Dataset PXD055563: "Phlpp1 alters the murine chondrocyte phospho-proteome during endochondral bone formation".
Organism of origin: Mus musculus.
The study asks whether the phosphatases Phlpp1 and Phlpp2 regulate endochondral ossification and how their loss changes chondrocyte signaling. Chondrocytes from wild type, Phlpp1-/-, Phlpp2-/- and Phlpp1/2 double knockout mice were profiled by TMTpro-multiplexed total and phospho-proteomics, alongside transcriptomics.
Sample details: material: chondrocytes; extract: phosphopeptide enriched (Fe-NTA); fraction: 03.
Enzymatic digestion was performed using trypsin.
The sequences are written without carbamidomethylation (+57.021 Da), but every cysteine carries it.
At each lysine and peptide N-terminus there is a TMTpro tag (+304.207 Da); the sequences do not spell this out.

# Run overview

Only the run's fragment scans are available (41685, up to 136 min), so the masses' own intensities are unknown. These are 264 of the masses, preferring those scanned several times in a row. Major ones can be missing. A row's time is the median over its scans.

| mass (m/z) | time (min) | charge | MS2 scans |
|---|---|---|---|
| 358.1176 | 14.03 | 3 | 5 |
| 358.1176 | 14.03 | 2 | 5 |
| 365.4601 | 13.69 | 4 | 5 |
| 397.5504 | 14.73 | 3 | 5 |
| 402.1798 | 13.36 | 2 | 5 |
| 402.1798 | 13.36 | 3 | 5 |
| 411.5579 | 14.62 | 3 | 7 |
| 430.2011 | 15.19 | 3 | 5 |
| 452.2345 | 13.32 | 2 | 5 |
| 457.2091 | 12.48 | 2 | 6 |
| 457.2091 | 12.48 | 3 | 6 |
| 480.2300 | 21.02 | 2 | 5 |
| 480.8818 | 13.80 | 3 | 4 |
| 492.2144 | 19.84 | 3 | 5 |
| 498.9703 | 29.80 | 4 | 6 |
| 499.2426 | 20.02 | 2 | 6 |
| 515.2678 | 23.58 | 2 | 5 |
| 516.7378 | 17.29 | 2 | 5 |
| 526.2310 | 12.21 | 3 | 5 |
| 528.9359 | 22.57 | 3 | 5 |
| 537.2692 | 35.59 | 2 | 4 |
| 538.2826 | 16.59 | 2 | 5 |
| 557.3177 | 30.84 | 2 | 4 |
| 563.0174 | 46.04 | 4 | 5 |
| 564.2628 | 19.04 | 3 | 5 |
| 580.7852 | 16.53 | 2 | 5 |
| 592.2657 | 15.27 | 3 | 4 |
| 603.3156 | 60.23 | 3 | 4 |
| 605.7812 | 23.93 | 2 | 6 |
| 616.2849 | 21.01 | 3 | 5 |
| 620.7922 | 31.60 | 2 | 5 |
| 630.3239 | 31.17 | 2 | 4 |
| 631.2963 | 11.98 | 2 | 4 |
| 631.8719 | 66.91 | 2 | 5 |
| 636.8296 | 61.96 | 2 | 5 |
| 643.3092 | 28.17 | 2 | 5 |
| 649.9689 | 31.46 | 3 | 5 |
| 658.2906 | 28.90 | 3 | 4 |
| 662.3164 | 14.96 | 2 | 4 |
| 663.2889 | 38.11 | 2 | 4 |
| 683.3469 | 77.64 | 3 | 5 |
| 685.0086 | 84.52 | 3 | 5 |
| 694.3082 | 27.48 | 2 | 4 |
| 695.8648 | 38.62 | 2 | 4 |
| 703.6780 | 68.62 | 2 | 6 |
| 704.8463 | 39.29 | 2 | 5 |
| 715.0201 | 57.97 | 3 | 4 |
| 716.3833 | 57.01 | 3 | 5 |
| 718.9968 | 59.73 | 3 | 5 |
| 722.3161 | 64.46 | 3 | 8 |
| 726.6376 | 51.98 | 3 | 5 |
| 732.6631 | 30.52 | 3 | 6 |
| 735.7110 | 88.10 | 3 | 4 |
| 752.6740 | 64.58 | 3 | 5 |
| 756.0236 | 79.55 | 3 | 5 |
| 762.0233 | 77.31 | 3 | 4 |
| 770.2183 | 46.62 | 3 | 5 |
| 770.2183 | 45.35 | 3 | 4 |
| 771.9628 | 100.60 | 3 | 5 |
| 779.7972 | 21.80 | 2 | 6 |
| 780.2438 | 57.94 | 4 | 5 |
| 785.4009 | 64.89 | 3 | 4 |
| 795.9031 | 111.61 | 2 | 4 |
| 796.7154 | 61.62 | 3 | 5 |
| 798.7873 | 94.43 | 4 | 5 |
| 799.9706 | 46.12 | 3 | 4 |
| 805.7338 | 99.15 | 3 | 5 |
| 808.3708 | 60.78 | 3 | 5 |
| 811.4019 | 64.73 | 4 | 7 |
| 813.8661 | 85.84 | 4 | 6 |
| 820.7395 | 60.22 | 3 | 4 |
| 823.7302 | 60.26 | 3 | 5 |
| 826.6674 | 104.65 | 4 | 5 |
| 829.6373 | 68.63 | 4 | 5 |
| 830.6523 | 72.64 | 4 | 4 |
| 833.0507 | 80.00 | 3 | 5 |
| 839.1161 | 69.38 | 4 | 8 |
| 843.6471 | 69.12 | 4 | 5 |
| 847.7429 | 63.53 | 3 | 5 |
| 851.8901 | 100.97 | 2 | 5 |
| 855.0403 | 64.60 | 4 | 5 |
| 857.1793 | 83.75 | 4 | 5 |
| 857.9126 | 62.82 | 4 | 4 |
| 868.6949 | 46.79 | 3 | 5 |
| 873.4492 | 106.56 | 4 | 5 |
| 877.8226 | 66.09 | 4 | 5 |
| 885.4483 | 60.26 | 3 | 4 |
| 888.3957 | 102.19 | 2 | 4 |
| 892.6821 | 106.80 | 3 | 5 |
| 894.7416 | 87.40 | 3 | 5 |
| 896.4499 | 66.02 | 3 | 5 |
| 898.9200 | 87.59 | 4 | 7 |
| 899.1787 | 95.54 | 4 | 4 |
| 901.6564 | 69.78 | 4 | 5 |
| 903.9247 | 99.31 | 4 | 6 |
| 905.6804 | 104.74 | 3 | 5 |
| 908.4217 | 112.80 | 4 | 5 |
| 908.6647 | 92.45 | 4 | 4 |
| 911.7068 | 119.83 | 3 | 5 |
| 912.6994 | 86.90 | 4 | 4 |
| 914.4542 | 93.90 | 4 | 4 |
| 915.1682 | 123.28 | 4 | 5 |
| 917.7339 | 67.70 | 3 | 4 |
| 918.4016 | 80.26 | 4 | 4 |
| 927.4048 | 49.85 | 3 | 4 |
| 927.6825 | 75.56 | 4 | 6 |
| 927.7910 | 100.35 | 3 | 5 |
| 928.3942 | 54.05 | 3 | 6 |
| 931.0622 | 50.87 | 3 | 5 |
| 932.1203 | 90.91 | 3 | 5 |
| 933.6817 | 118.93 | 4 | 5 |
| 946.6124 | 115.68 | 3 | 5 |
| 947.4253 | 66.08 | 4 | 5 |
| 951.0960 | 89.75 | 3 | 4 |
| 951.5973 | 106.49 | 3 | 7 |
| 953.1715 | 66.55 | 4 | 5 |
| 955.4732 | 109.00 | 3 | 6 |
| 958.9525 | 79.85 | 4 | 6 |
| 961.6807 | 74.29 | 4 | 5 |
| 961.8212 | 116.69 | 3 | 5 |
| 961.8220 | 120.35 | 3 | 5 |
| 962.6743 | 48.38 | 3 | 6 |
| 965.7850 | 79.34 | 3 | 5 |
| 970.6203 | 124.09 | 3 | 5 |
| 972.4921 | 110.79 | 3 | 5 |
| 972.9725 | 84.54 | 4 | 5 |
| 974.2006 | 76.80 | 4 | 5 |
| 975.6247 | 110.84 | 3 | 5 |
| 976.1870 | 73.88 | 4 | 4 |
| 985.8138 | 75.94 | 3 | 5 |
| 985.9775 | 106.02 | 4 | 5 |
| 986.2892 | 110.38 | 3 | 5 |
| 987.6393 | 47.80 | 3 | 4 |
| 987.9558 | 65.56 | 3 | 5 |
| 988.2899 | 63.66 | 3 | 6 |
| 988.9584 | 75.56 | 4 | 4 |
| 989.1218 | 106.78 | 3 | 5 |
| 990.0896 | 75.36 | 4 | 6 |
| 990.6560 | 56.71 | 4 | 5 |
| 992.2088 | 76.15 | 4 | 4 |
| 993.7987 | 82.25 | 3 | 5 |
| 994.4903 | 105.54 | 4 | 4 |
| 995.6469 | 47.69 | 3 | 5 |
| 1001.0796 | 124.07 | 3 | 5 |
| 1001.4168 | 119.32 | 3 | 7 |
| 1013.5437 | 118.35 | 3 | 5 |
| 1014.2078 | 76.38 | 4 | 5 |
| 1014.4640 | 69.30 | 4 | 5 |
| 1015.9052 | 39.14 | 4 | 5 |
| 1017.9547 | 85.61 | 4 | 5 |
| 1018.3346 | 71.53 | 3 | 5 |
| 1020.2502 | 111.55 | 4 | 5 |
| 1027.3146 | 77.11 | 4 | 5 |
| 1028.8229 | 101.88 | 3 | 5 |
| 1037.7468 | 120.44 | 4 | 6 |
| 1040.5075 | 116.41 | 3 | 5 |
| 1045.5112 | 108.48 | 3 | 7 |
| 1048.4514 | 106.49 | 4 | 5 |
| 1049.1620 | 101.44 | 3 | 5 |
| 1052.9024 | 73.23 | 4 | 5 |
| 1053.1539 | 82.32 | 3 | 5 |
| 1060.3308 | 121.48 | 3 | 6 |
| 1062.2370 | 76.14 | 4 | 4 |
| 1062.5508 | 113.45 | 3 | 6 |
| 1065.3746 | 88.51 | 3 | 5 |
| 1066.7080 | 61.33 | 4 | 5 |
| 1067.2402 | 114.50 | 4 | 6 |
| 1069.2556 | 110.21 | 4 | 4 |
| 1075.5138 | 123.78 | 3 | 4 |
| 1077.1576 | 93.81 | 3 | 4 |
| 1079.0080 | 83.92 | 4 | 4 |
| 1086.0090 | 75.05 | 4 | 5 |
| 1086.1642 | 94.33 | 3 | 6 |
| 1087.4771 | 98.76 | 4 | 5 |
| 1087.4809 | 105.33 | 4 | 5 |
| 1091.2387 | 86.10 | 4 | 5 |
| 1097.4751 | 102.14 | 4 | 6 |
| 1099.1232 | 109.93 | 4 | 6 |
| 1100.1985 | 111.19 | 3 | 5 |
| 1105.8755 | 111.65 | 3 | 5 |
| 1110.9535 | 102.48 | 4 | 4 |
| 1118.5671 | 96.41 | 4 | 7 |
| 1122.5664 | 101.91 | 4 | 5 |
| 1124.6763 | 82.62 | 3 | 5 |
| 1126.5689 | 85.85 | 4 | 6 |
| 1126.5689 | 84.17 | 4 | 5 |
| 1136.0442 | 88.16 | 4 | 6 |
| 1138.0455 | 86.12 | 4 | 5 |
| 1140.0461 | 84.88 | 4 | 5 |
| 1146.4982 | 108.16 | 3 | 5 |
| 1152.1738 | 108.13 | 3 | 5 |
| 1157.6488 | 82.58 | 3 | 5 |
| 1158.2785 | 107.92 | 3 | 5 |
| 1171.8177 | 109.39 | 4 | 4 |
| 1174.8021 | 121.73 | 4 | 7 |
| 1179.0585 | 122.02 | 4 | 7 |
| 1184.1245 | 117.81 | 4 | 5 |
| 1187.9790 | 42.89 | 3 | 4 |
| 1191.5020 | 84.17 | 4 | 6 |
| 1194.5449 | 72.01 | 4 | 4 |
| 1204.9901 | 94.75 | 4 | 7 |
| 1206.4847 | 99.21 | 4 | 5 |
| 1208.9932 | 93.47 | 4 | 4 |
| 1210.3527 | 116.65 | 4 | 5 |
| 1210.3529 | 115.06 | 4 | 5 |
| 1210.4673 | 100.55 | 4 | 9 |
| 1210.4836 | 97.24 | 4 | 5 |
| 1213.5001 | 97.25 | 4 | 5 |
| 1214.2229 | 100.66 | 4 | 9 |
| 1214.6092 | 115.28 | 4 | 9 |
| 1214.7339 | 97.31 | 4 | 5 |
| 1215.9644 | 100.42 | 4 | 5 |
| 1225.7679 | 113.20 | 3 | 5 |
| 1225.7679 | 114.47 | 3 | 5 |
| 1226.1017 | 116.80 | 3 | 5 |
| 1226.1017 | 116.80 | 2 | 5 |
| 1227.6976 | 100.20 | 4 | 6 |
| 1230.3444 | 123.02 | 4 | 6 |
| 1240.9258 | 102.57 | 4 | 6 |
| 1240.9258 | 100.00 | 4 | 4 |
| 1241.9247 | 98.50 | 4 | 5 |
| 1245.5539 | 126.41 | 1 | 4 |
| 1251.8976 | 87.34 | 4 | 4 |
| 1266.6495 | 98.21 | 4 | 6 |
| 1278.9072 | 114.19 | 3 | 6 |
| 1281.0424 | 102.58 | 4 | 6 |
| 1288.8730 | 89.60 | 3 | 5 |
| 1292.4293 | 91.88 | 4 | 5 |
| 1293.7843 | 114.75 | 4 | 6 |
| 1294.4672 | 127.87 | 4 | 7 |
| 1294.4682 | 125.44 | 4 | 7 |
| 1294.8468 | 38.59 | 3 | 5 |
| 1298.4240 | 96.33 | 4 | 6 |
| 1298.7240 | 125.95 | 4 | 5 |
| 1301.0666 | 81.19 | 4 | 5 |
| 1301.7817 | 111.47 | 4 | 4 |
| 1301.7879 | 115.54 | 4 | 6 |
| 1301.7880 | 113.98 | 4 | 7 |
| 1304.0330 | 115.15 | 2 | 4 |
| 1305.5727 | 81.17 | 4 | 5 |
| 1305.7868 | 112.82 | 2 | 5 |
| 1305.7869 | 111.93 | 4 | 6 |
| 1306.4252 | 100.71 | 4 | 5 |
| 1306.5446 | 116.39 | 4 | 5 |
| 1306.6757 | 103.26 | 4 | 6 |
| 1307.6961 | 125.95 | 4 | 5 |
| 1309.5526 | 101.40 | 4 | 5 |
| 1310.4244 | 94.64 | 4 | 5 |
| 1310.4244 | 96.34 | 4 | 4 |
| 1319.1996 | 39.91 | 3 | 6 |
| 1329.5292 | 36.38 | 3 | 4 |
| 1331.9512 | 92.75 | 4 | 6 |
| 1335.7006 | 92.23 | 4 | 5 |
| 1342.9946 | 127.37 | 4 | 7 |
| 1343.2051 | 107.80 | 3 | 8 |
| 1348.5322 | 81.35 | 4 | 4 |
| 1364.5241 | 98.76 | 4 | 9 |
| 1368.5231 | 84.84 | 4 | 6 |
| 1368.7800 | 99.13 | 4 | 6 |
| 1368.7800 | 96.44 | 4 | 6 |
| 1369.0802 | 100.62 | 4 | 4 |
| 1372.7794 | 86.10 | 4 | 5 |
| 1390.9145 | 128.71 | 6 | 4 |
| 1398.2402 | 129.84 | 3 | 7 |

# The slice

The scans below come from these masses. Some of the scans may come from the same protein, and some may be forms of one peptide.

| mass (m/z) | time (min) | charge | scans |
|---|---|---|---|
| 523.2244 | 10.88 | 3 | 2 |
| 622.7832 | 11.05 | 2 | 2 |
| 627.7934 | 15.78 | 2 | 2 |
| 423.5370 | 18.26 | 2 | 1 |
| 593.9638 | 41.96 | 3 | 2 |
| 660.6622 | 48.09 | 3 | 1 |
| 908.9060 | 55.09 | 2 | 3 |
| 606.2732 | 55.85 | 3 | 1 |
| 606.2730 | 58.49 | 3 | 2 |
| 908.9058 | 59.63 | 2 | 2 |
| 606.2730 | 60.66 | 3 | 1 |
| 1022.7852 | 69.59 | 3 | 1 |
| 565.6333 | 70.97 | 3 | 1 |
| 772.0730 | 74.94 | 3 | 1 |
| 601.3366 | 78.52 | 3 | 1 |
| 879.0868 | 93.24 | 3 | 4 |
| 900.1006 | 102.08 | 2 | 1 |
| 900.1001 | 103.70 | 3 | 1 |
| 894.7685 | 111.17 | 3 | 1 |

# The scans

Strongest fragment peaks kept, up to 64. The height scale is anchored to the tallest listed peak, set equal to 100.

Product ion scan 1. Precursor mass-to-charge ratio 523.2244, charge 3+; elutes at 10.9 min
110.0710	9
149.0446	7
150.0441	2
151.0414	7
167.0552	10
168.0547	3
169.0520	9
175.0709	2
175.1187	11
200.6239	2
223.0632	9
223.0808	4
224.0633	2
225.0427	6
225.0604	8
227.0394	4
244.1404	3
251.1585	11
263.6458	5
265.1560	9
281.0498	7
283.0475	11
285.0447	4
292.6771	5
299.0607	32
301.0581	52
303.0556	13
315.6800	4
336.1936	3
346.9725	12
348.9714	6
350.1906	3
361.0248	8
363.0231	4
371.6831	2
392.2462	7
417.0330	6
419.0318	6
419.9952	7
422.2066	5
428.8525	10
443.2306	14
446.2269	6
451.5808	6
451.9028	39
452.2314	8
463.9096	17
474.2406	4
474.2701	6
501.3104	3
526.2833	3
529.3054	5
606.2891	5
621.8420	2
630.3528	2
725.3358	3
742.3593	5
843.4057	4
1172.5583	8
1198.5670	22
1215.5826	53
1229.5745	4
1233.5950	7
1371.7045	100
Candidate: SHTS(+79.97)EGSRS(+79.97)R
Match probability: 0.75
Close rivals: SHTS(+79.97)EGS(+79.97)RSR (prob. 0.10); SHTSEGS(+79.97)RS(+79.97)R (prob. 0.05)
Same sequence; the site is what is uncertain.
Fragment annotation (top candidate): [(110.0710, "imm(H)"), (175.1187, "y1+"), (200.6239, "y3-H3PO4++"), (244.1404, "y2-H3PO4+"), (265.1560, "b2++"), (315.6800, "b3++"), (350.1906, "b4-H3PO4++"), (392.2462, "b1+"), (501.3104, "a2+"), (529.3054, "b2+"), (630.3528, "b3+")]

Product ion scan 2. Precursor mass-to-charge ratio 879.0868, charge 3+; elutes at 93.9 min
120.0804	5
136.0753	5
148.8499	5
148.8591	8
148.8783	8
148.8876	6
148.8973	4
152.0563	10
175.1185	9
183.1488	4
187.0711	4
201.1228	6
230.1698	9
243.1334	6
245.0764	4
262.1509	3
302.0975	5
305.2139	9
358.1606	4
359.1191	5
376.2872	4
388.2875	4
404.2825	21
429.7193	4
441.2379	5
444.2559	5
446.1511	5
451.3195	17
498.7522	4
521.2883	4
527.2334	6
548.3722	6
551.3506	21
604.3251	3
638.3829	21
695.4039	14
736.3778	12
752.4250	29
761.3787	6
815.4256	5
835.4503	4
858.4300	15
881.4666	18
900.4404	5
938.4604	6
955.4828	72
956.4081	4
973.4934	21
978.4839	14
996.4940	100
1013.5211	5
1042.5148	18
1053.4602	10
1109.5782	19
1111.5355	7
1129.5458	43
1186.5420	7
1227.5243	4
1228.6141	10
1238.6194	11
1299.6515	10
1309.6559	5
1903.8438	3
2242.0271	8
Candidate: VFSGGEDLEAVSSPPTSES(+79.97)LSR
Match probability: 0.85
Close rivals: VFSGGEDLEAVSSPPTS(+79.97)ESLSR (prob. 0.05); VFSGGEDLEAVSSPPTSESLS(+79.97)R (prob. 0.05)
Same sequence; the site is what is uncertain.
Fragment annotation (top candidate): [(120.0804, "imm(F)"), (175.1185, "y1+"), (187.0711, "int GE"), (201.1228, "int LS"), (243.1334, "int LE"), (245.0764, "int ED"), (262.1509, "y2+"), (302.0975, "int GED"), (305.2139, "intact tag"), (358.1606, "int EDL"), (359.1191, "int GGED"), (376.2872, "a1+"), (404.2825, "b1+"), (429.7193, "y8-H3PO4++"), (444.2559, "y4-H3PO4+"), (527.2334, "y9++"), (551.3506, "b2+"), (638.3829, "b3+"), (695.4039, "b4+"), (752.4250, "b5+"), (761.3787, "y7-H3PO4+"), (858.4300, "y8-H3PO4+"), (881.4666, "b6+"), (955.4828, "y9-H3PO4+"), (956.4081, "y8+"), (978.4839, "b7-H2O+"), (996.4940, "b7+"), (1042.5148, "y10-H3PO4+"), (1053.4602, "y9+"), (1109.5782, "b8+"), (1129.5458, "y11-H3PO4+"), (1227.5243, "y11+"), (1228.6141, "y12-H3PO4+"), (1238.6194, "b9+"), (1299.6515, "y13-H3PO4+"), (1309.6559, "b10+")]

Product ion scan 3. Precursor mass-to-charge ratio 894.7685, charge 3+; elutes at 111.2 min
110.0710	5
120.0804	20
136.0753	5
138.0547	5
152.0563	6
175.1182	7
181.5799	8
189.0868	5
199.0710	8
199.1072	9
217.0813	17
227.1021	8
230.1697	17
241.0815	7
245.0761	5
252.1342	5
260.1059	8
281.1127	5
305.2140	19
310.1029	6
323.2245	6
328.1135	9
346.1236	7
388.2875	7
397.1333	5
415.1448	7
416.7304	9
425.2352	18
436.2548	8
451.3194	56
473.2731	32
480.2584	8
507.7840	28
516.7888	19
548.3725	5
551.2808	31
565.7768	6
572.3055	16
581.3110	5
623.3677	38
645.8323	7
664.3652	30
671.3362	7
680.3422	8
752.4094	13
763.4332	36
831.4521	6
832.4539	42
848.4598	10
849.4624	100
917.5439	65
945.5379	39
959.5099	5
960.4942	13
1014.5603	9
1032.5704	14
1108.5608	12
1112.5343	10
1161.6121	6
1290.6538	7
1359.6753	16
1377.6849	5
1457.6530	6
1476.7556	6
Candidate: MDLVS(+79.97)LSEESVMQPEGDK
Match probability: 0.99
Close rivals: -
Fragment annotation: [(189.0868, "int SE-CO"), (199.0710, "int SE-H2O"), (199.1072, "int PE-CO"), (217.0813, "int SE"), (227.1021, "int PE"), (260.1059, "int MQ"), (305.2140, "intact tag"), (328.1135, "int SEE-H2O"), (346.1236, "int SEE"), (425.2352, "y5++"), (436.2548, "b1+"), (451.3194, "y1+"), (480.2584, "y6-H2O++"), (551.2808, "b2+"), (623.3677, "y3+"), (664.3652, "b3+"), (752.4094, "y4+"), (763.4332, "b4+"), (831.4521, "y5-H2O+"), (832.4539, "b5-H3PO4+"), (849.4624, "y5+"), (945.5379, "b6-H3PO4+"), (959.5099, "y6-H2O+"), (960.4942, "y6-NH3+"), (1032.5704, "b7-H3PO4+"), (1108.5608, "y7+"), (1112.5343, "b7-H2O+"), (1161.6121, "b8-H3PO4+"), (1290.6538, "b9-H3PO4+"), (1377.6849, "b10-H3PO4+"), (1457.6530, "b10-H2O+"), (1476.7556, "b11-H3PO4+")]

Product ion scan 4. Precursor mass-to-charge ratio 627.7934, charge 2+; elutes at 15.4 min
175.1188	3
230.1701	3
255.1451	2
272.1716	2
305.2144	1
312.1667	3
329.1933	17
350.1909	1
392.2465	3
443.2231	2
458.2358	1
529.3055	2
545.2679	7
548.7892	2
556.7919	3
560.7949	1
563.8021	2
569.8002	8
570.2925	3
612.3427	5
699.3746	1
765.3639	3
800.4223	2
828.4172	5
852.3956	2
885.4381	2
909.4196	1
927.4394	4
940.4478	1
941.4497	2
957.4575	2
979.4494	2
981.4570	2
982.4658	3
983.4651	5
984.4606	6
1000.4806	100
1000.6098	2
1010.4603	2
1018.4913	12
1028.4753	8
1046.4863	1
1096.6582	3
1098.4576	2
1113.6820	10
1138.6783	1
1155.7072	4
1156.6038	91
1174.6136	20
Candidate: SHT(+79.97)SEGPR
Match probability: 0.98
Close rivals: -
Fragment annotation: [(175.1188, "y1+"), (255.1451, "y2-NH3+"), (272.1716, "y2+"), (305.2144, "intact tag"), (312.1667, "y3-NH3+"), (329.1933, "y3+"), (350.1909, "b4-H3PO4++"), (392.2465, "b1+"), (443.2231, "b6-H3PO4++"), (458.2358, "y4+"), (529.3055, "b2+"), (545.2679, "y5+"), (612.3427, "b3-H3PO4+"), (699.3746, "b4-H3PO4+"), (765.3639, "y7-H3PO4+"), (828.4172, "b5-H3PO4+"), (885.4381, "b6-H3PO4+")]

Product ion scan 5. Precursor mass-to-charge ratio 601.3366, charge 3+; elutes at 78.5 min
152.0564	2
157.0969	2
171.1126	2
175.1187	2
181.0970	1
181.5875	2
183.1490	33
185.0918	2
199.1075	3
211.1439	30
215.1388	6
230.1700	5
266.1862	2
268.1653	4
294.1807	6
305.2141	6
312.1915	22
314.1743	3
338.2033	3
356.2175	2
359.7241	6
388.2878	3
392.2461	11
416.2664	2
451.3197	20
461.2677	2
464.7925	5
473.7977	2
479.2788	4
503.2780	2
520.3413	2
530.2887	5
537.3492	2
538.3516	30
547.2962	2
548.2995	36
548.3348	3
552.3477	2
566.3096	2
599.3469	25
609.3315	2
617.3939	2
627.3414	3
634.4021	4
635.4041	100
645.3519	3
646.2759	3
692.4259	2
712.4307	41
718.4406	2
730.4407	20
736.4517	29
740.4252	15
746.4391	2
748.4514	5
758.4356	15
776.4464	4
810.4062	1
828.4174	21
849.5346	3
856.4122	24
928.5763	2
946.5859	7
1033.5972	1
Candidate: SSS(+79.97)PIPLTPSK
Match probability: 0.98
Close rivals: -
Fragment annotation: [(157.0969, "int PS-CO"), (171.1126, "int TP-CO"), (181.0970, "int TP-H2O"), (183.1490, "int PI-CO"), (185.0918, "int PS"), (199.1075, "int TP"), (211.1439, "int PI"), (215.1388, "int LT"), (294.1807, "int PLT-H2O"), (305.2141, "intact tag"), (312.1915, "int PLT"), (359.7241, "y4-H2O++"), (392.2461, "b1+"), (416.2664, "y5-H2O++"), (451.3197, "y1+"), (461.2677, "b2-H2O+"), (464.7925, "y6-H2O++"), (473.7977, "y6++"), (479.2788, "b2+"), (520.3413, "y2-H2O+"), (538.3516, "y2+"), (548.2995, "b3-H3PO4+"), (617.3939, "y3-H2O+"), (635.4041, "y3+"), (645.3519, "b4-H3PO4+"), (646.2759, "b3+"), (718.4406, "y4-H2O+"), (736.4517, "y4+"), (758.4356, "b5-H3PO4+"), (828.4174, "a5+"), (849.5346, "y5+"), (856.4122, "b5+"), (928.5763, "y6-H2O+"), (946.5859, "y6+")]

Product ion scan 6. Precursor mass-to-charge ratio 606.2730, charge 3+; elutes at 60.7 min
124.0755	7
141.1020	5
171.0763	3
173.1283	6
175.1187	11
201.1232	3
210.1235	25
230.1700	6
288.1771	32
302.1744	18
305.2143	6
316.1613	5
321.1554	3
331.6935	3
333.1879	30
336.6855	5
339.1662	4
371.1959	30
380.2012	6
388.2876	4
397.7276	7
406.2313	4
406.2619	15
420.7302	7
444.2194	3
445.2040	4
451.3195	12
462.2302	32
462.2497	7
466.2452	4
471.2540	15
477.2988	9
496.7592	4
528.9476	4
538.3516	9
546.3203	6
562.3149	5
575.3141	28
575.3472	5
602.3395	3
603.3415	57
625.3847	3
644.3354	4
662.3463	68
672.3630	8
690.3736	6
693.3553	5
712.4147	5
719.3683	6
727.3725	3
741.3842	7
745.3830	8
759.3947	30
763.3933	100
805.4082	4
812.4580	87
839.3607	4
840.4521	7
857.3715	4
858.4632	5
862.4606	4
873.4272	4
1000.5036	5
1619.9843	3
Candidate: TAS(+79.97)GSS(+79.97)VTSLEGTR
Match probability: 0.95
Close rivals: -
Fragment annotation: [(173.1283, "int VT-CO"), (175.1187, "y1+"), (201.1232, "int VT"), (305.2143, "intact tag"), (316.1613, "y3-NH3+"), (333.1879, "y3+"), (406.2619, "b1+"), (444.2194, "y4-H2O+"), (445.2040, "y4-NH3+"), (462.2302, "y4+"), (466.2452, "y9-H3PO4++"), (477.2988, "b2+"), (546.3203, "b3-H3PO4+"), (575.3141, "y5+"), (603.3415, "b4-H3PO4+"), (644.3354, "y6-H2O+"), (662.3463, "y6+"), (690.3736, "b5-H3PO4+"), (745.3830, "y7-H2O+"), (763.3933, "y7+"), (857.3715, "b6-H3PO4+"), (862.4606, "y8+")]

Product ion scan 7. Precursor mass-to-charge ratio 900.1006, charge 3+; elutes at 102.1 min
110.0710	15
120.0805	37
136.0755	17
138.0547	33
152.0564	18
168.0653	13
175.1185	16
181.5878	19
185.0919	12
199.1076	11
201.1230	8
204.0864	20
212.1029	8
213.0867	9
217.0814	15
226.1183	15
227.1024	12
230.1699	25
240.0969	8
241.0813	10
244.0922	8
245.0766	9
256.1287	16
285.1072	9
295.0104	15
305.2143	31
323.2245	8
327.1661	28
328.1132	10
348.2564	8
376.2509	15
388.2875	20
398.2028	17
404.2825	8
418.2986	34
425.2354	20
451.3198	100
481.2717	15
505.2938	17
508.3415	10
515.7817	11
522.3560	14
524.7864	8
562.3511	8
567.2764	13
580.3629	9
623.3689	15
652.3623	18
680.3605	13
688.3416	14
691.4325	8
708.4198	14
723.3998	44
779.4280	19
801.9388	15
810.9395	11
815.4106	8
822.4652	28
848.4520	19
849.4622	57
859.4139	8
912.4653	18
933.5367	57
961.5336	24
Against scan 3, this peptide measures about 16.00 Da heavier. The peaks in common include scan 3's y1+, y3+, y5+ and y5++. Shifted by that mass: scan 3's b2+ to 567.2764, b3+ to 680.3605, b4+ to 779.4280.
Candidate: M(+15.99)DLVS(+79.97)LSEESVMQPEGDK
Match probability: 0.85
Close rivals: none of these (prob. 0.15)
Fragment annotation: [(305.2143, "intact tag"), (425.2354, "y5++"), (451.3198, "y1+"), (567.2764, "b2+"), (623.3689, "y3+"), (652.3623, "a3+"), (680.3605, "b3+"), (779.4280, "b4+"), (848.4520, "b5-H3PO4+"), (849.4622, "y5+"), (961.5336, "b6-H3PO4+")]

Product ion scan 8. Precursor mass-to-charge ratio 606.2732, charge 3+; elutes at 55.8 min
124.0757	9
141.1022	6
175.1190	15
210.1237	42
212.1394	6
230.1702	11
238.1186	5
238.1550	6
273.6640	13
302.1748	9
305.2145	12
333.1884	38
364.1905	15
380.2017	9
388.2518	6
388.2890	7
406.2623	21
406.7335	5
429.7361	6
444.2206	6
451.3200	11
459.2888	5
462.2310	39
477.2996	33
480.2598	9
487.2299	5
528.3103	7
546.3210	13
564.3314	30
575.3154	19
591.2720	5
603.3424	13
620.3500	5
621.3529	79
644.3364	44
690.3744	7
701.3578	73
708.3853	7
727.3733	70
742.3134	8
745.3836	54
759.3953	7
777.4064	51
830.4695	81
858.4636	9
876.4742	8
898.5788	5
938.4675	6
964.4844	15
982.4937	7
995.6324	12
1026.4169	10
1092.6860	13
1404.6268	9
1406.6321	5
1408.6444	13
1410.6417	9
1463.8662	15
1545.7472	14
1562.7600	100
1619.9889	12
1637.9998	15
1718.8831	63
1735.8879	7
Same precursor as scan 6, but 5 min earlier. A modification may sit on another residue here, which would move the fragments between the two sites. Shared peaks include scan 6's b1+, b2+, y1+, y3+, y4+ and y5+.
Candidate: TASGSS(+79.97)VTS(+79.97)LEGTR
Match probability: 0.95
Close rivals: -
Fragment annotation: [(175.1190, "y1+"), (305.2145, "intact tag"), (333.1884, "y3+"), (406.2623, "b1+"), (444.2206, "y4-H2O+"), (459.2888, "b2-H2O+"), (462.2310, "y4+"), (477.2996, "b2+"), (546.3210, "b3-H2O+"), (564.3314, "b3+"), (575.3154, "y5+"), (603.3424, "b4-H2O+"), (621.3529, "b4+"), (644.3364, "y6-H3PO4+"), (690.3744, "b5-H2O+"), (708.3853, "b5+"), (742.3134, "y6+"), (745.3836, "y7-H3PO4+"), (777.4064, "b6-H3PO4+"), (876.4742, "b7-H3PO4+")]

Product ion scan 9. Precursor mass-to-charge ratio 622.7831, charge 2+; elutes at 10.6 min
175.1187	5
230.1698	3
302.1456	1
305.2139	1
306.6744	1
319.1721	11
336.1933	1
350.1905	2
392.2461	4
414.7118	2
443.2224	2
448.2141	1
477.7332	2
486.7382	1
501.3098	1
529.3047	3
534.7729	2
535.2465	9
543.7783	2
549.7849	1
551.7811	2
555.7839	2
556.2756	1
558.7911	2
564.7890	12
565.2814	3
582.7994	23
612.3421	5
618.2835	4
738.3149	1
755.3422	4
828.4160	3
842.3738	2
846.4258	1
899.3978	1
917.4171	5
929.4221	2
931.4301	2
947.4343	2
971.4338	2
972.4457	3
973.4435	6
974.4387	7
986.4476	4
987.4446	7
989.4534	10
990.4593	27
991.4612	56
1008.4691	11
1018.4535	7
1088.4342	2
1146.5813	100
Candidate: SHT(+79.97)SEGSR
Match probability: 0.99
Close rivals: -
Fragment annotation: [(175.1187, "y1+"), (302.1456, "y3-NH3+"), (305.2139, "intact tag"), (319.1721, "y3+"), (350.1905, "b4-H3PO4++"), (392.2461, "b1+"), (414.7118, "b5-H3PO4++"), (443.2224, "b6-H3PO4++"), (448.2141, "y4+"), (486.7382, "b7-H3PO4++"), (501.3098, "a2+"), (529.3047, "b2+"), (535.2465, "y5+"), (612.3421, "b3-H3PO4+"), (618.2835, "y6-H3PO4+"), (755.3422, "y7-H3PO4+"), (828.4160, "b5-H3PO4+")]

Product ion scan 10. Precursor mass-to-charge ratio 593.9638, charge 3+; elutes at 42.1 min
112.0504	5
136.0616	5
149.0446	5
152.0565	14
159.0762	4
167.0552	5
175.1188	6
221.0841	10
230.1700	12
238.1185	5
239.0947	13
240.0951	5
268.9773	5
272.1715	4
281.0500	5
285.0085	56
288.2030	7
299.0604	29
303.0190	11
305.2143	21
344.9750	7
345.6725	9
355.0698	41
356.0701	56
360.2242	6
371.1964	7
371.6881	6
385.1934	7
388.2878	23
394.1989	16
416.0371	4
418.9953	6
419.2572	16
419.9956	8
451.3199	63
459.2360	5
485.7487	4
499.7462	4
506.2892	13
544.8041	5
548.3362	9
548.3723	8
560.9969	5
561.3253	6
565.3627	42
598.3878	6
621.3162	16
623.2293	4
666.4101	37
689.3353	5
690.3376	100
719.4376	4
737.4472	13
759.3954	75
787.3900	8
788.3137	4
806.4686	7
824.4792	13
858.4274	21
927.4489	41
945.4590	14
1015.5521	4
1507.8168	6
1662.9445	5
Candidate: NSDS(+79.97)PASATNK
Match probability: 0.99
Close rivals: -
Fragment annotation: [(305.2143, "intact tag"), (360.2242, "y4-H2O++"), (419.2572, "b1+"), (451.3199, "y1+"), (506.2892, "b2+"), (548.3362, "y2-NH3+"), (565.3627, "y2+"), (621.3162, "b3+"), (666.4101, "y3+"), (690.3376, "b4-H3PO4+"), (719.4376, "y4-H2O+"), (737.4472, "y4+"), (787.3900, "b5-H3PO4+"), (788.3137, "b4+"), (806.4686, "y5-H2O+"), (824.4792, "y5+"), (858.4274, "b6-H3PO4+"), (945.4590, "b7-H3PO4+")]

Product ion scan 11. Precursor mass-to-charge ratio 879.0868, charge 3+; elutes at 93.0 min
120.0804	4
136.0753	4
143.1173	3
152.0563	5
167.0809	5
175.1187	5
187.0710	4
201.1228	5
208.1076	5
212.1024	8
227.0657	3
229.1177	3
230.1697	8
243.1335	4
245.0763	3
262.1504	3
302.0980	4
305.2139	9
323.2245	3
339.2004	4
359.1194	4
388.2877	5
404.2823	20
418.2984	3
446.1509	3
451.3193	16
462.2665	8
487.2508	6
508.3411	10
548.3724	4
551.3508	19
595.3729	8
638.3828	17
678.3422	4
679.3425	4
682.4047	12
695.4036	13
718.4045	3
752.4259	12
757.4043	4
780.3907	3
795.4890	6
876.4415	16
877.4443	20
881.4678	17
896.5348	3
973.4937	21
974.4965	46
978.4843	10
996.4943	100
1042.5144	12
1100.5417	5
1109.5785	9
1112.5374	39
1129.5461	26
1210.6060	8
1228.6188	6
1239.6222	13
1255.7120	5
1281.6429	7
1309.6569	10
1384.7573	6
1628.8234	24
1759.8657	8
Same precursor as scan 2. A modification may sit on another residue here, which would move the fragments between the two sites. Shared peaks include that scan's b4+, b5+, b6+, b7+, b8+, b10+, y1+ and y2+.
Candidate: VFSGGEDLEAVSS(+79.97)PPTSESLSR
Match probability: 0.95
Close rivals: -
Fragment annotation: [(120.0804, "imm(F)"), (175.1187, "y1+"), (187.0710, "int GE"), (201.1228, "int SL"), (227.0657, "int ED-H2O"), (229.1177, "int DL"), (243.1335, "int LE"), (245.0763, "int ED"), (262.1504, "y2+"), (302.0980, "int GED"), (305.2139, "intact tag"), (359.1194, "int GGED"), (404.2823, "b1+"), (462.2665, "y4+"), (487.2508, "y9++"), (551.3508, "b2+"), (638.3828, "b3+"), (678.3422, "y6+"), (695.4036, "b4+"), (752.4259, "b5+"), (876.4415, "y8+"), (881.4678, "b6+"), (973.4937, "y9+"), (978.4843, "b7-H2O+"), (996.4943, "b7+"), (1042.5144, "y10-H3PO4+"), (1109.5785, "b8+"), (1129.5461, "y11-H3PO4+"), (1228.6188, "y12-H3PO4+"), (1309.6569, "b10+")]

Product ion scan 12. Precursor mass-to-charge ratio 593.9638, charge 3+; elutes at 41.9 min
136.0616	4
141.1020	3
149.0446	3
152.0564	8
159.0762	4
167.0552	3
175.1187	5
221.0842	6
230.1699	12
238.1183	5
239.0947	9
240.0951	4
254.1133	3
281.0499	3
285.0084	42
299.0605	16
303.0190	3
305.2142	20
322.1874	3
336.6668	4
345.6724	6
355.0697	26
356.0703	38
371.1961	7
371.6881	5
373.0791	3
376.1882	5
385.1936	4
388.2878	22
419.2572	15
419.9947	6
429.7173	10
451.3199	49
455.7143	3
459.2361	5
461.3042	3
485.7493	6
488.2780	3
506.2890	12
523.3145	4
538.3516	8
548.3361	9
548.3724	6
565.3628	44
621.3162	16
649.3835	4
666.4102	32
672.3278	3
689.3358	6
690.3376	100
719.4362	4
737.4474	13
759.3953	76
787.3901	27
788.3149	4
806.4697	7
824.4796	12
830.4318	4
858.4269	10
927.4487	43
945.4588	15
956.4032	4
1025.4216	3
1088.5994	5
Same precursor as scan 10 and at about the same time. Shared peaks include that scan's b2+, b3+, b4+, y1+, y2+, y3+, y4+ and y5+.
Candidate: NSDS(+79.97)PASATNK
Match probability: 0.99
Close rivals: -
Fragment annotation: [(159.0762, "int AS"), (305.2142, "intact tag"), (419.2572, "b1+"), (451.3199, "y1+"), (488.2780, "b2-H2O+"), (506.2890, "b2+"), (548.3361, "y2-NH3+"), (565.3628, "y2+"), (621.3162, "b3+"), (649.3835, "y3-NH3+"), (666.4102, "y3+"), (690.3376, "b4-H3PO4+"), (719.4362, "y4-H2O+"), (737.4474, "y4+"), (787.3901, "b5-H3PO4+"), (788.3149, "b4+"), (806.4697, "y5-H2O+"), (824.4796, "y5+"), (858.4269, "b6-H3PO4+"), (945.4588, "b7-H3PO4+"), (956.4032, "b6+"), (1025.4216, "b7-H2O+")]

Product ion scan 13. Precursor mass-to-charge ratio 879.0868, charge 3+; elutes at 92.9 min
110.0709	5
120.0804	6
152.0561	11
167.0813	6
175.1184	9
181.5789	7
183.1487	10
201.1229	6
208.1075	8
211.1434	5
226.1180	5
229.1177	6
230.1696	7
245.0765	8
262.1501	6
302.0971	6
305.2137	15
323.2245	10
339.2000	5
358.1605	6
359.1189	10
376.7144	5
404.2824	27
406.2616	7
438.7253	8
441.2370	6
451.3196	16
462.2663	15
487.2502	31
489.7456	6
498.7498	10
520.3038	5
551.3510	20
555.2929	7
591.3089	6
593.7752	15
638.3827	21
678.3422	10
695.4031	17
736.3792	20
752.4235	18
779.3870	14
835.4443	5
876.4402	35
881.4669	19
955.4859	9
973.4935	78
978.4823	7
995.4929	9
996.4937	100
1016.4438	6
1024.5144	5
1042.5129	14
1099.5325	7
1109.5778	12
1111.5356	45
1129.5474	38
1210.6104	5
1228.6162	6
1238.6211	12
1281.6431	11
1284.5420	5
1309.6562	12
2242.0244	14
Same precursor as scan 2. A modification may sit on another residue here, which would move the fragments between the two sites. The peaks in common include that scan's b5+, b6+, b7+, b8+, b9+, b10+, y1+ and y2+.
Candidate: VFSGGEDLEAVSS(+79.97)PPTSESLSR
Match probability: 0.98
Close rivals: -
Fragment annotation: [(120.0804, "imm(F)"), (175.1184, "y1+"), (201.1229, "int SL"), (229.1177, "int DL"), (245.0765, "int ED"), (262.1501, "y2+"), (302.0971, "int GED"), (305.2137, "intact tag"), (358.1605, "int EDL"), (359.1189, "int GGED"), (404.2824, "b1+"), (438.7253, "y8++"), (462.2663, "y4+"), (487.2502, "y9++"), (551.3510, "b2+"), (591.3089, "y5+"), (638.3827, "b3+"), (678.3422, "y6+"), (695.4031, "b4+"), (752.4235, "b5+"), (779.3870, "y7+"), (876.4402, "y8+"), (881.4669, "b6+"), (955.4859, "y9-H2O+"), (973.4935, "y9+"), (978.4823, "b7-H2O+"), (996.4937, "b7+"), (1042.5129, "y10-H3PO4+"), (1109.5778, "b8+"), (1129.5474, "y11-H3PO4+"), (1228.6162, "y12-H3PO4+"), (1238.6211, "b9+"), (1309.6562, "b10+")]

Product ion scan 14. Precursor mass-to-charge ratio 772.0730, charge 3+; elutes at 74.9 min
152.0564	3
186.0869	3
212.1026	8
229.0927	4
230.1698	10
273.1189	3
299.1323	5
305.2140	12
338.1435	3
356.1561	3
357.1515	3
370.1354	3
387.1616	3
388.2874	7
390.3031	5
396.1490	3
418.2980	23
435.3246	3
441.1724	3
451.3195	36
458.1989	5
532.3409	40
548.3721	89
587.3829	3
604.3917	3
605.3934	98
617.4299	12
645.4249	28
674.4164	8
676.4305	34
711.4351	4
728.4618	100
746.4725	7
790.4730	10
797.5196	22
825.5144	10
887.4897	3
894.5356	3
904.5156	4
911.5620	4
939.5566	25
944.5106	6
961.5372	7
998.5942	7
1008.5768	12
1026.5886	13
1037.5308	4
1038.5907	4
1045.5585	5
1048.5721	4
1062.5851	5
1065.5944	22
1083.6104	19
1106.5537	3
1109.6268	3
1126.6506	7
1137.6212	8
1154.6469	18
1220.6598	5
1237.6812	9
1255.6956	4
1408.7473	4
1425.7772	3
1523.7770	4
Candidate: LNIT(+79.97)PNSGATGNNAGPK
Match probability: 0.98
Close rivals: -
Fragment annotation: [(186.0869, "int NA"), (212.1026, "int PN"), (229.0927, "int NN"), (273.1189, "int TGN"), (299.1323, "int PNS"), (305.2140, "intact tag"), (356.1561, "int PNSG"), (357.1515, "int GNNA"), (387.1616, "int TGNN"), (390.3031, "a1+"), (418.2980, "b1+"), (451.3195, "y1+"), (532.3409, "b2+"), (548.3721, "y2+"), (587.3829, "y3-H2O+"), (605.3934, "y3+"), (617.4299, "a3+"), (645.4249, "b3+"), (676.4305, "y4+"), (728.4618, "b4-H3PO4+"), (790.4730, "y5+"), (825.5144, "b5-H3PO4+"), (887.4897, "y6-NH3+"), (904.5156, "y6+"), (939.5566, "b6-H3PO4+"), (944.5106, "y7-NH3+"), (961.5372, "y7+"), (1026.5886, "b7-H3PO4+"), (1037.5308, "b6+"), (1045.5585, "y8-NH3+"), (1062.5851, "y8+"), (1083.6104, "b8-H3PO4+"), (1106.5537, "b7-H2O+"), (1154.6469, "b9-H3PO4+"), (1255.6956, "b10-H3PO4+")]

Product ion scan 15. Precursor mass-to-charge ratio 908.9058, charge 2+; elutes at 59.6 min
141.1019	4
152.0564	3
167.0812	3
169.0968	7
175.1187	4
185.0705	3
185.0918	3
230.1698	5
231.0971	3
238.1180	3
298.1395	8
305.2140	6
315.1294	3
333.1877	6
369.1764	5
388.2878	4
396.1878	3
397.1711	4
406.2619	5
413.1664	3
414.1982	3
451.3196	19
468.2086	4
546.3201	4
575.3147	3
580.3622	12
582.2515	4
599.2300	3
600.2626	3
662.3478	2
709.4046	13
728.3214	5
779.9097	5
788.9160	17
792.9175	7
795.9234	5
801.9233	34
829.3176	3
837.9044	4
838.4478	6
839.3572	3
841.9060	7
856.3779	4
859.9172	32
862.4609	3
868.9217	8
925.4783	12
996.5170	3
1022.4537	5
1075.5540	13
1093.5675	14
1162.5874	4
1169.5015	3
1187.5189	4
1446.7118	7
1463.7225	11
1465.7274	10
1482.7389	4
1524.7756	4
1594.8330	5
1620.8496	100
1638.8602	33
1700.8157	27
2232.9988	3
Candidate: TAS(+79.97)GS(+79.97)SVTSLEGTR
Match probability: 0.50
Close rivals: TAS(+79.97)GSS(+79.97)VTSLEGTR (prob. 0.35); none of these (prob. 0.15)
Same sequence; the site is what is uncertain.
Fragment annotation (top candidate): [(175.1187, "y1+"), (305.2140, "intact tag"), (333.1877, "y3+"), (406.2619, "b1+"), (546.3201, "b3-H3PO4+"), (575.3147, "y5+"), (662.3478, "y6+"), (859.9172, "p-H3PO4++"), (862.4609, "y8+")]

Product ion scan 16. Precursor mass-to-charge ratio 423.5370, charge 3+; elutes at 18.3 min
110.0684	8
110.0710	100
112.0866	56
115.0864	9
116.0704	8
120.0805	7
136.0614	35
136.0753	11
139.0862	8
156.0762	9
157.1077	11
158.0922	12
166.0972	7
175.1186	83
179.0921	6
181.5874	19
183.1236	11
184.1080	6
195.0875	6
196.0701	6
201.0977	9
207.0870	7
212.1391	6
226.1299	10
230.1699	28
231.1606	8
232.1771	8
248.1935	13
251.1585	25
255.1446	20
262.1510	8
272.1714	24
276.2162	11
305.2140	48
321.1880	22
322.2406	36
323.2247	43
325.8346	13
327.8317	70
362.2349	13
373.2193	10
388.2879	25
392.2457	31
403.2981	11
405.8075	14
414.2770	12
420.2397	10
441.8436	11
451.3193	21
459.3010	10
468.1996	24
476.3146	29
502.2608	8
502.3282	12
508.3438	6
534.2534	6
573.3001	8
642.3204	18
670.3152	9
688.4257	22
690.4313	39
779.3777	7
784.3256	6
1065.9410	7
Candidate: SHS(+79.97)AETPR
Match probability: 0.99
Close rivals: -
Fragment annotation: [(110.0710, "imm(H)"), (112.0866, "imm(R-NH3)"), (157.1077, "y1-H2O+"), (158.0922, "y1-NH3+"), (175.1186, "y1+"), (255.1446, "y2-NH3+"), (272.1714, "y2+"), (305.2140, "intact tag"), (373.2193, "y3+"), (392.2457, "b1+"), (502.2608, "y4+"), (573.3001, "y5+"), (642.3204, "y6-H3PO4+"), (779.3777, "y7-H3PO4+")]

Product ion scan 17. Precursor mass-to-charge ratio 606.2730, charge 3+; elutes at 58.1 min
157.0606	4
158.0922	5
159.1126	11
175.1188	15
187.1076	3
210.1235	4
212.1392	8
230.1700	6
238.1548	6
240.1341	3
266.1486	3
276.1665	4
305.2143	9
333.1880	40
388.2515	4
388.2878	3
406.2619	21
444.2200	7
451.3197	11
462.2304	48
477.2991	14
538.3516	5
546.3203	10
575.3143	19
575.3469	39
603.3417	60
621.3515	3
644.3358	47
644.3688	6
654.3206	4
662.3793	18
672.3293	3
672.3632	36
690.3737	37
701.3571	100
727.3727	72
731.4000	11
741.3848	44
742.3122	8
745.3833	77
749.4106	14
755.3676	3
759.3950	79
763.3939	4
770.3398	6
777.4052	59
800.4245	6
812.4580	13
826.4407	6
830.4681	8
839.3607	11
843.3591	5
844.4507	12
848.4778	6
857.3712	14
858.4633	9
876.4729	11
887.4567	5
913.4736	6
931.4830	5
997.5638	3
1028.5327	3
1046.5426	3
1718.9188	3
The same precursor as scan 6, but 3 min earlier. A modification may sit on another residue here, which would move the fragments between the two sites. Recurring here: scan 6's b1+, b2+, y1+, y3+, y4+ and y5+.
Candidate: TAS(+79.97)GSSVTS(+79.97)LEGTR
Match probability: 0.75
Close rivals: TASGS(+79.97)SVTS(+79.97)LEGTR (prob. 0.25)
Same sequence; the site is what is uncertain.
Fragment annotation (top candidate): [(158.0922, "y1-NH3+"), (159.1126, "int SV-CO"), (175.1188, "y1+"), (187.1076, "int SV"), (276.1665, "y2+"), (305.2143, "intact tag"), (333.1880, "y3+"), (406.2619, "b1+"), (444.2200, "y4-H2O+"), (462.2304, "y4+"), (477.2991, "b2+"), (546.3203, "b3-H3PO4+"), (575.3143, "y5+"), (603.3417, "b4-H3PO4+"), (644.3358, "y6-H3PO4+"), (690.3737, "b5-H3PO4+"), (742.3122, "y6+"), (745.3833, "y7-H3PO4+"), (770.3398, "b5-H2O+"), (777.4052, "b6-H3PO4+"), (843.3591, "y7+"), (844.4507, "y8-H3PO4+"), (857.3712, "b6-H2O+"), (876.4729, "b7-H3PO4+"), (931.4830, "y9-H3PO4+")]

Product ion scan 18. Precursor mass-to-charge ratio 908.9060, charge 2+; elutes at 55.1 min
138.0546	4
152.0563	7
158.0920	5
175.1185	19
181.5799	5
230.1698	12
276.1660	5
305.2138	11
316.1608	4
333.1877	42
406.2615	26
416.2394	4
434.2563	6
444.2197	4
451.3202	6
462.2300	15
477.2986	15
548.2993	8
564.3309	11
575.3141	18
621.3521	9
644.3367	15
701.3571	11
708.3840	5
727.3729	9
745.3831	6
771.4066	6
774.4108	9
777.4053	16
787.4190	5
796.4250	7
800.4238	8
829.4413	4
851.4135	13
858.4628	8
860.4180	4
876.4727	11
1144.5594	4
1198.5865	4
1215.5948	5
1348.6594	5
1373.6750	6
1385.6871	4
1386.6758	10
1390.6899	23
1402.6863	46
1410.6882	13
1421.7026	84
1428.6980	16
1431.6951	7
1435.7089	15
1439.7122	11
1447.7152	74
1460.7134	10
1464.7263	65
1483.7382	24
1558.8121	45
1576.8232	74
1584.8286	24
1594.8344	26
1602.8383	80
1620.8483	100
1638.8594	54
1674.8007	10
Same neutral mass as scan 6, in a different charge state, but 6 min earlier. A modification may sit on another residue here, which would move the fragments between the two sites. The peaks in common include that scan's b1+, b2+, y1+, y3+, y4+ and y5+.
Candidate: TASGSS(+79.97)VTS(+79.97)LEGTR
Match probability: 0.95
Close rivals: -
Fragment annotation: [(158.0920, "y1-NH3+"), (175.1185, "y1+"), (276.1660, "y2+"), (305.2138, "intact tag"), (316.1608, "y3-NH3+"), (333.1877, "y3+"), (406.2615, "b1+"), (444.2197, "y4-H2O+"), (462.2300, "y4+"), (477.2986, "b2+"), (564.3309, "b3+"), (575.3141, "y5+"), (621.3521, "b4+"), (644.3367, "y6-H3PO4+"), (708.3840, "b5+"), (745.3831, "y7-H3PO4+"), (777.4053, "b6-H3PO4+"), (876.4727, "b7-H3PO4+")]

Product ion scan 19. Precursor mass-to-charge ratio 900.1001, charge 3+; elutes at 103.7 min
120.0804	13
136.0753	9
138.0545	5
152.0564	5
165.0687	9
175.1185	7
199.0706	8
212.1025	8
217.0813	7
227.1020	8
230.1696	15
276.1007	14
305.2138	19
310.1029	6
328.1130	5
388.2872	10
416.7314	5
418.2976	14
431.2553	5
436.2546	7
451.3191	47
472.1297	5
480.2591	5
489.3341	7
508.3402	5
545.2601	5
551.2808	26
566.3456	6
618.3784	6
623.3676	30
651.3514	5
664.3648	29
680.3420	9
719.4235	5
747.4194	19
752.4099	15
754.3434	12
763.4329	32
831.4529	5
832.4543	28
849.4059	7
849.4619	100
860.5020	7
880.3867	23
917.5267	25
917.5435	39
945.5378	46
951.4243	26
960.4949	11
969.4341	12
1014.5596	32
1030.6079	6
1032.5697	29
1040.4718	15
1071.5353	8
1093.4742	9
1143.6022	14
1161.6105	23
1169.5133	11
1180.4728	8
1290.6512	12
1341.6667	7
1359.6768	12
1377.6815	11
The same precursor as scan 7, but 2 min later. A modification may sit on another residue here, which would move the fragments between the two sites. Recurring here: scan 7's y1+, y3+ and y5+.
Candidate: MDLVS(+79.97)LSEESVM(+15.99)QPEGDK
Match probability: 0.98
Close rivals: -
Fragment annotation: [(199.0706, "int SE-H2O"), (217.0813, "int SE"), (227.1020, "int PE"), (276.1007, "int M(+15.99)Q"), (305.2138, "intact tag"), (436.2546, "b1+"), (451.3191, "y1+"), (480.2591, "y6-H2O++"), (551.2808, "b2+"), (566.3456, "y2+"), (623.3676, "y3+"), (664.3648, "b3+"), (752.4099, "y4+"), (763.4329, "b4+"), (831.4529, "y5-H2O+"), (832.4543, "b5-H3PO4+"), (849.4619, "y5+"), (945.5378, "b6-H3PO4+"), (960.4949, "y6-NH3+"), (1032.5697, "b7-H3PO4+"), (1161.6105, "b8-H3PO4+"), (1290.6512, "b9-H3PO4+"), (1377.6815, "b10-H3PO4+")]

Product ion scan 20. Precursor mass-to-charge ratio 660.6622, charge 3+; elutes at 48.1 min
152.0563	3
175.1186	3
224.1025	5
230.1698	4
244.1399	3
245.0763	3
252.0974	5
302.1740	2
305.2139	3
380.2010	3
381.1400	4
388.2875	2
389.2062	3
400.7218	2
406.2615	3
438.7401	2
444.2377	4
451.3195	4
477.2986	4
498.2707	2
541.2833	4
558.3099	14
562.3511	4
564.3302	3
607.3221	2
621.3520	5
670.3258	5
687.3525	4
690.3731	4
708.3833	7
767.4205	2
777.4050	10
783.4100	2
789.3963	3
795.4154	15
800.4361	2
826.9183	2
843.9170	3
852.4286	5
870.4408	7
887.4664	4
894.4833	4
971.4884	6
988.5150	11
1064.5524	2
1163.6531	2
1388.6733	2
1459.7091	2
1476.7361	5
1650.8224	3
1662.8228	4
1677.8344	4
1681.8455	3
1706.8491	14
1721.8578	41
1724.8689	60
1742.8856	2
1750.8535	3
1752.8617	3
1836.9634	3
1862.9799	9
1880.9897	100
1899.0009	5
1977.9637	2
Against scan 8, the neutral mass is about 163.17 Da heavier. The peaks in common include scan 8's b1+, b2+, b3+, b4+, b5+ and y1+.
Candidate: TASGSSVTSLEGTRS(+79.97)R
Match probability: 0.85
Close rivals: TASGSSVTSLEGT(+79.97)RSR (prob. 0.10)
Same sequence; the site is what is uncertain.
Fragment annotation (top candidate): [(175.1186, "y1+"), (244.1399, "y2-H3PO4+"), (305.2139, "intact tag"), (400.7218, "y7-H3PO4++"), (406.2615, "b1+"), (444.2377, "y8-H3PO4++"), (477.2986, "b2+"), (558.3099, "y5-H3PO4+"), (564.3302, "b3+"), (621.3520, "b4+"), (687.3525, "y6-H3PO4+"), (690.3731, "b5-H2O+"), (708.3833, "b5+"), (767.4205, "a6+"), (777.4050, "b6-H2O+"), (795.4154, "b6+"), (800.4361, "y7-H3PO4+"), (887.4664, "y8-H3PO4+"), (894.4833, "b7+"), (988.5150, "y9-H3PO4+"), (1064.5524, "b9-H2O+"), (1476.7361, "y15-H3PO4+")]

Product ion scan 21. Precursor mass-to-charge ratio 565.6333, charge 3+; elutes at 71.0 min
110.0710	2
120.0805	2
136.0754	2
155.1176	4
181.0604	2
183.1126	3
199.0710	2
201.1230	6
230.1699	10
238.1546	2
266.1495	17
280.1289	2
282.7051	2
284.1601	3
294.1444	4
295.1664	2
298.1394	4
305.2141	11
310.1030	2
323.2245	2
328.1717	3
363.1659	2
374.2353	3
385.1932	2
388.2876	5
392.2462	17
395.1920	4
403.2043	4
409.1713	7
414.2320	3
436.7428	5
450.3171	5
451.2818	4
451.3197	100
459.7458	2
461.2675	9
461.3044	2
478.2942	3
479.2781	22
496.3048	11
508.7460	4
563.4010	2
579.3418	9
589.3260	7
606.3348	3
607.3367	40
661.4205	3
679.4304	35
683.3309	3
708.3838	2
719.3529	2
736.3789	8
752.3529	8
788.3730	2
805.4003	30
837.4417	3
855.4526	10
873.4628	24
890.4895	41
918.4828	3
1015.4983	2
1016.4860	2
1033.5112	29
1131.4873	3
Candidate: SSQES(+79.97)LDIK
Match probability: 0.99
Close rivals: -
Fragment annotation: [(282.7051, "y2++"), (305.2141, "intact tag"), (392.2462, "b1+"), (451.2818, "a2+"), (451.3197, "y1+"), (461.2675, "b2-H2O+"), (479.2781, "b2+"), (579.3418, "a3+"), (589.3260, "b3-H2O+"), (607.3367, "b3+"), (661.4205, "y3-H2O+"), (679.4304, "y3+"), (708.3838, "a4+"), (719.3529, "b4-NH3+"), (736.3789, "b4+"), (805.4003, "b5-H3PO4+"), (918.4828, "b6-H3PO4+"), (1033.5112, "b7-H3PO4+"), (1131.4873, "b7+")]

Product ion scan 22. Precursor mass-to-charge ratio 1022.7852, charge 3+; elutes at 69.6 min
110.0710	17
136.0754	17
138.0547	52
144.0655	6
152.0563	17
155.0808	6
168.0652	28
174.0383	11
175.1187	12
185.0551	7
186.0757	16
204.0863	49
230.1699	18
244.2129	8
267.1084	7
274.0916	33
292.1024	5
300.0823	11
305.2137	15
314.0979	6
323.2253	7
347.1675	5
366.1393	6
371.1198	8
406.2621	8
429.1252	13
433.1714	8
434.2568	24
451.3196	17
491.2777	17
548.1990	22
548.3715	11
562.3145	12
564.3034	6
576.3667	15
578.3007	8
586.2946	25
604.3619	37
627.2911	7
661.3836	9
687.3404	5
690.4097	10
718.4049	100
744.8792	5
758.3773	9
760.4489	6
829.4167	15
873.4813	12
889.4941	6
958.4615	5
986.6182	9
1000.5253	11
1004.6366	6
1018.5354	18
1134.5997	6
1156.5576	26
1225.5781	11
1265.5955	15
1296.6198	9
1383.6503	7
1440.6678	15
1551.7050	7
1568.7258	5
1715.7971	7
Candidate: TSS(+79.97)VVEEHFQGSAS(+79.97)PTEAATPAAGDR
Match probability: 0.55
Close rivals: TS(+79.97)SVVEEHFQGSAS(+79.97)PTEAATPAAGDR (prob. 0.40)
Same sequence; the site is what is uncertain.
Fragment annotation (top candidate): [(110.0710, "imm(H)"), (175.1187, "y1+"), (305.2137, "intact tag"), (347.1675, "y3+"), (366.1393, "int S(+79.97)VV"), (406.2621, "b1+"), (562.3145, "b3-H3PO4+"), (578.3007, "b8-H3PO4++"), (586.2946, "y6+"), (627.2911, "b8++"), (661.3836, "b4-H3PO4+"), (687.3404, "y7+"), (758.3773, "y8+"), (760.4489, "b5-H3PO4+"), (829.4167, "y9+"), (889.4941, "b6-H3PO4+"), (958.4615, "y10+"), (1018.5354, "b7-H3PO4+"), (1156.5576, "y12+"), (1225.5781, "y13-H3PO4+"), (1296.6198, "y14-H3PO4+"), (1383.6503, "y15-H3PO4+"), (1440.6678, "y16-H3PO4+"), (1715.7971, "y18-H3PO4+")]

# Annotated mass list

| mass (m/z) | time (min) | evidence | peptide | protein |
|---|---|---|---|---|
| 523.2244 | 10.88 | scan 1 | SHTS(+79.97)EGSRS(+79.97)R (site uncertain) | Ndrg1 |
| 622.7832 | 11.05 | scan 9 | SHT(+79.97)SEGSR | Ndrg1 |
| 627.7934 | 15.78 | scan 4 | SHT(+79.97)SEGPR | Ndrg1 |
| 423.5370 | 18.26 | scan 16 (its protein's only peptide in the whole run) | SHS(+79.97)AETPR | Adamtsl4 (rests on one peptide) |
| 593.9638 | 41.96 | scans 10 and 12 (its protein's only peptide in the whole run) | NSDS(+79.97)PASATNK | Proser1 (rests on one peptide) |
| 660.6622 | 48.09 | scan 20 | TASGSSVTSLEGTRS(+79.97)R (site uncertain) | Ndrg1 |
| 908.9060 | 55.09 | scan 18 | TASGSS(+79.97)VTS(+79.97)LEGTR | Ndrg1 |
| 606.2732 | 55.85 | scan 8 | TASGSS(+79.97)VTS(+79.97)LEGTR | Ndrg1 |
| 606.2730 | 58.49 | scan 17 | TAS(+79.97)GSSVTS(+79.97)LEGTR (site uncertain) | Ndrg1 |
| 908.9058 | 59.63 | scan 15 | TAS(+79.97)GS(+79.97)SVTSLEGTR (site uncertain) | Ndrg1 |
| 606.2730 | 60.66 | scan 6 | TAS(+79.97)GSS(+79.97)VTSLEGTR | Ndrg1 |
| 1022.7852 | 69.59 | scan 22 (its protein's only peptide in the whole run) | TSS(+79.97)VVEEHFQGSAS(+79.97)PTEAATPAAGDR (site uncertain) | Zzef1 (rests on one peptide) |
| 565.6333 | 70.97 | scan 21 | SSQES(+79.97)LDIK | Rps6kc1 |
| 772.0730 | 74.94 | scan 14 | LNIT(+79.97)PNSGATGNNAGPK | Ndrg1 |
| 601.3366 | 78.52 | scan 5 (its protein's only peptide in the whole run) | SSS(+79.97)PIPLTPSK | Msl3 (rests on one peptide) |
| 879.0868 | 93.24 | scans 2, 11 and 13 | VFSGGEDLEAVSS(+79.97)PPTSESLSR | Rps6kc1 |
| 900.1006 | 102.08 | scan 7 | M(+15.99)DLVS(+79.97)LSEESVMQPEGDK | Rps6kc1 |
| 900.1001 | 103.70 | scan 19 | MDLVS(+79.97)LSEESVM(+15.99)QPEGDK | Rps6kc1 |
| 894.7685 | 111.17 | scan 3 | MDLVS(+79.97)LSEESVMQPEGDK | Rps6kc1 |

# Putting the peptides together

- Scans 1, 4, 6, 8, 9, 14, 15, 17, 18 and 20: 6 peptides of Protein NDRG1 (Ndrg1, Q62433). These scans cover residues 328-351, 354-363 and 372-388 of its 394 residues.
- Scans 2, 3, 7, 11, 13, 19 and 21: 3 peptides of Ribosomal protein S6 kinase delta-1 (Rps6kc1, Q8BLK9). These scans cover residues 422-430, 523-540 and 565-586 of its 1056 residues.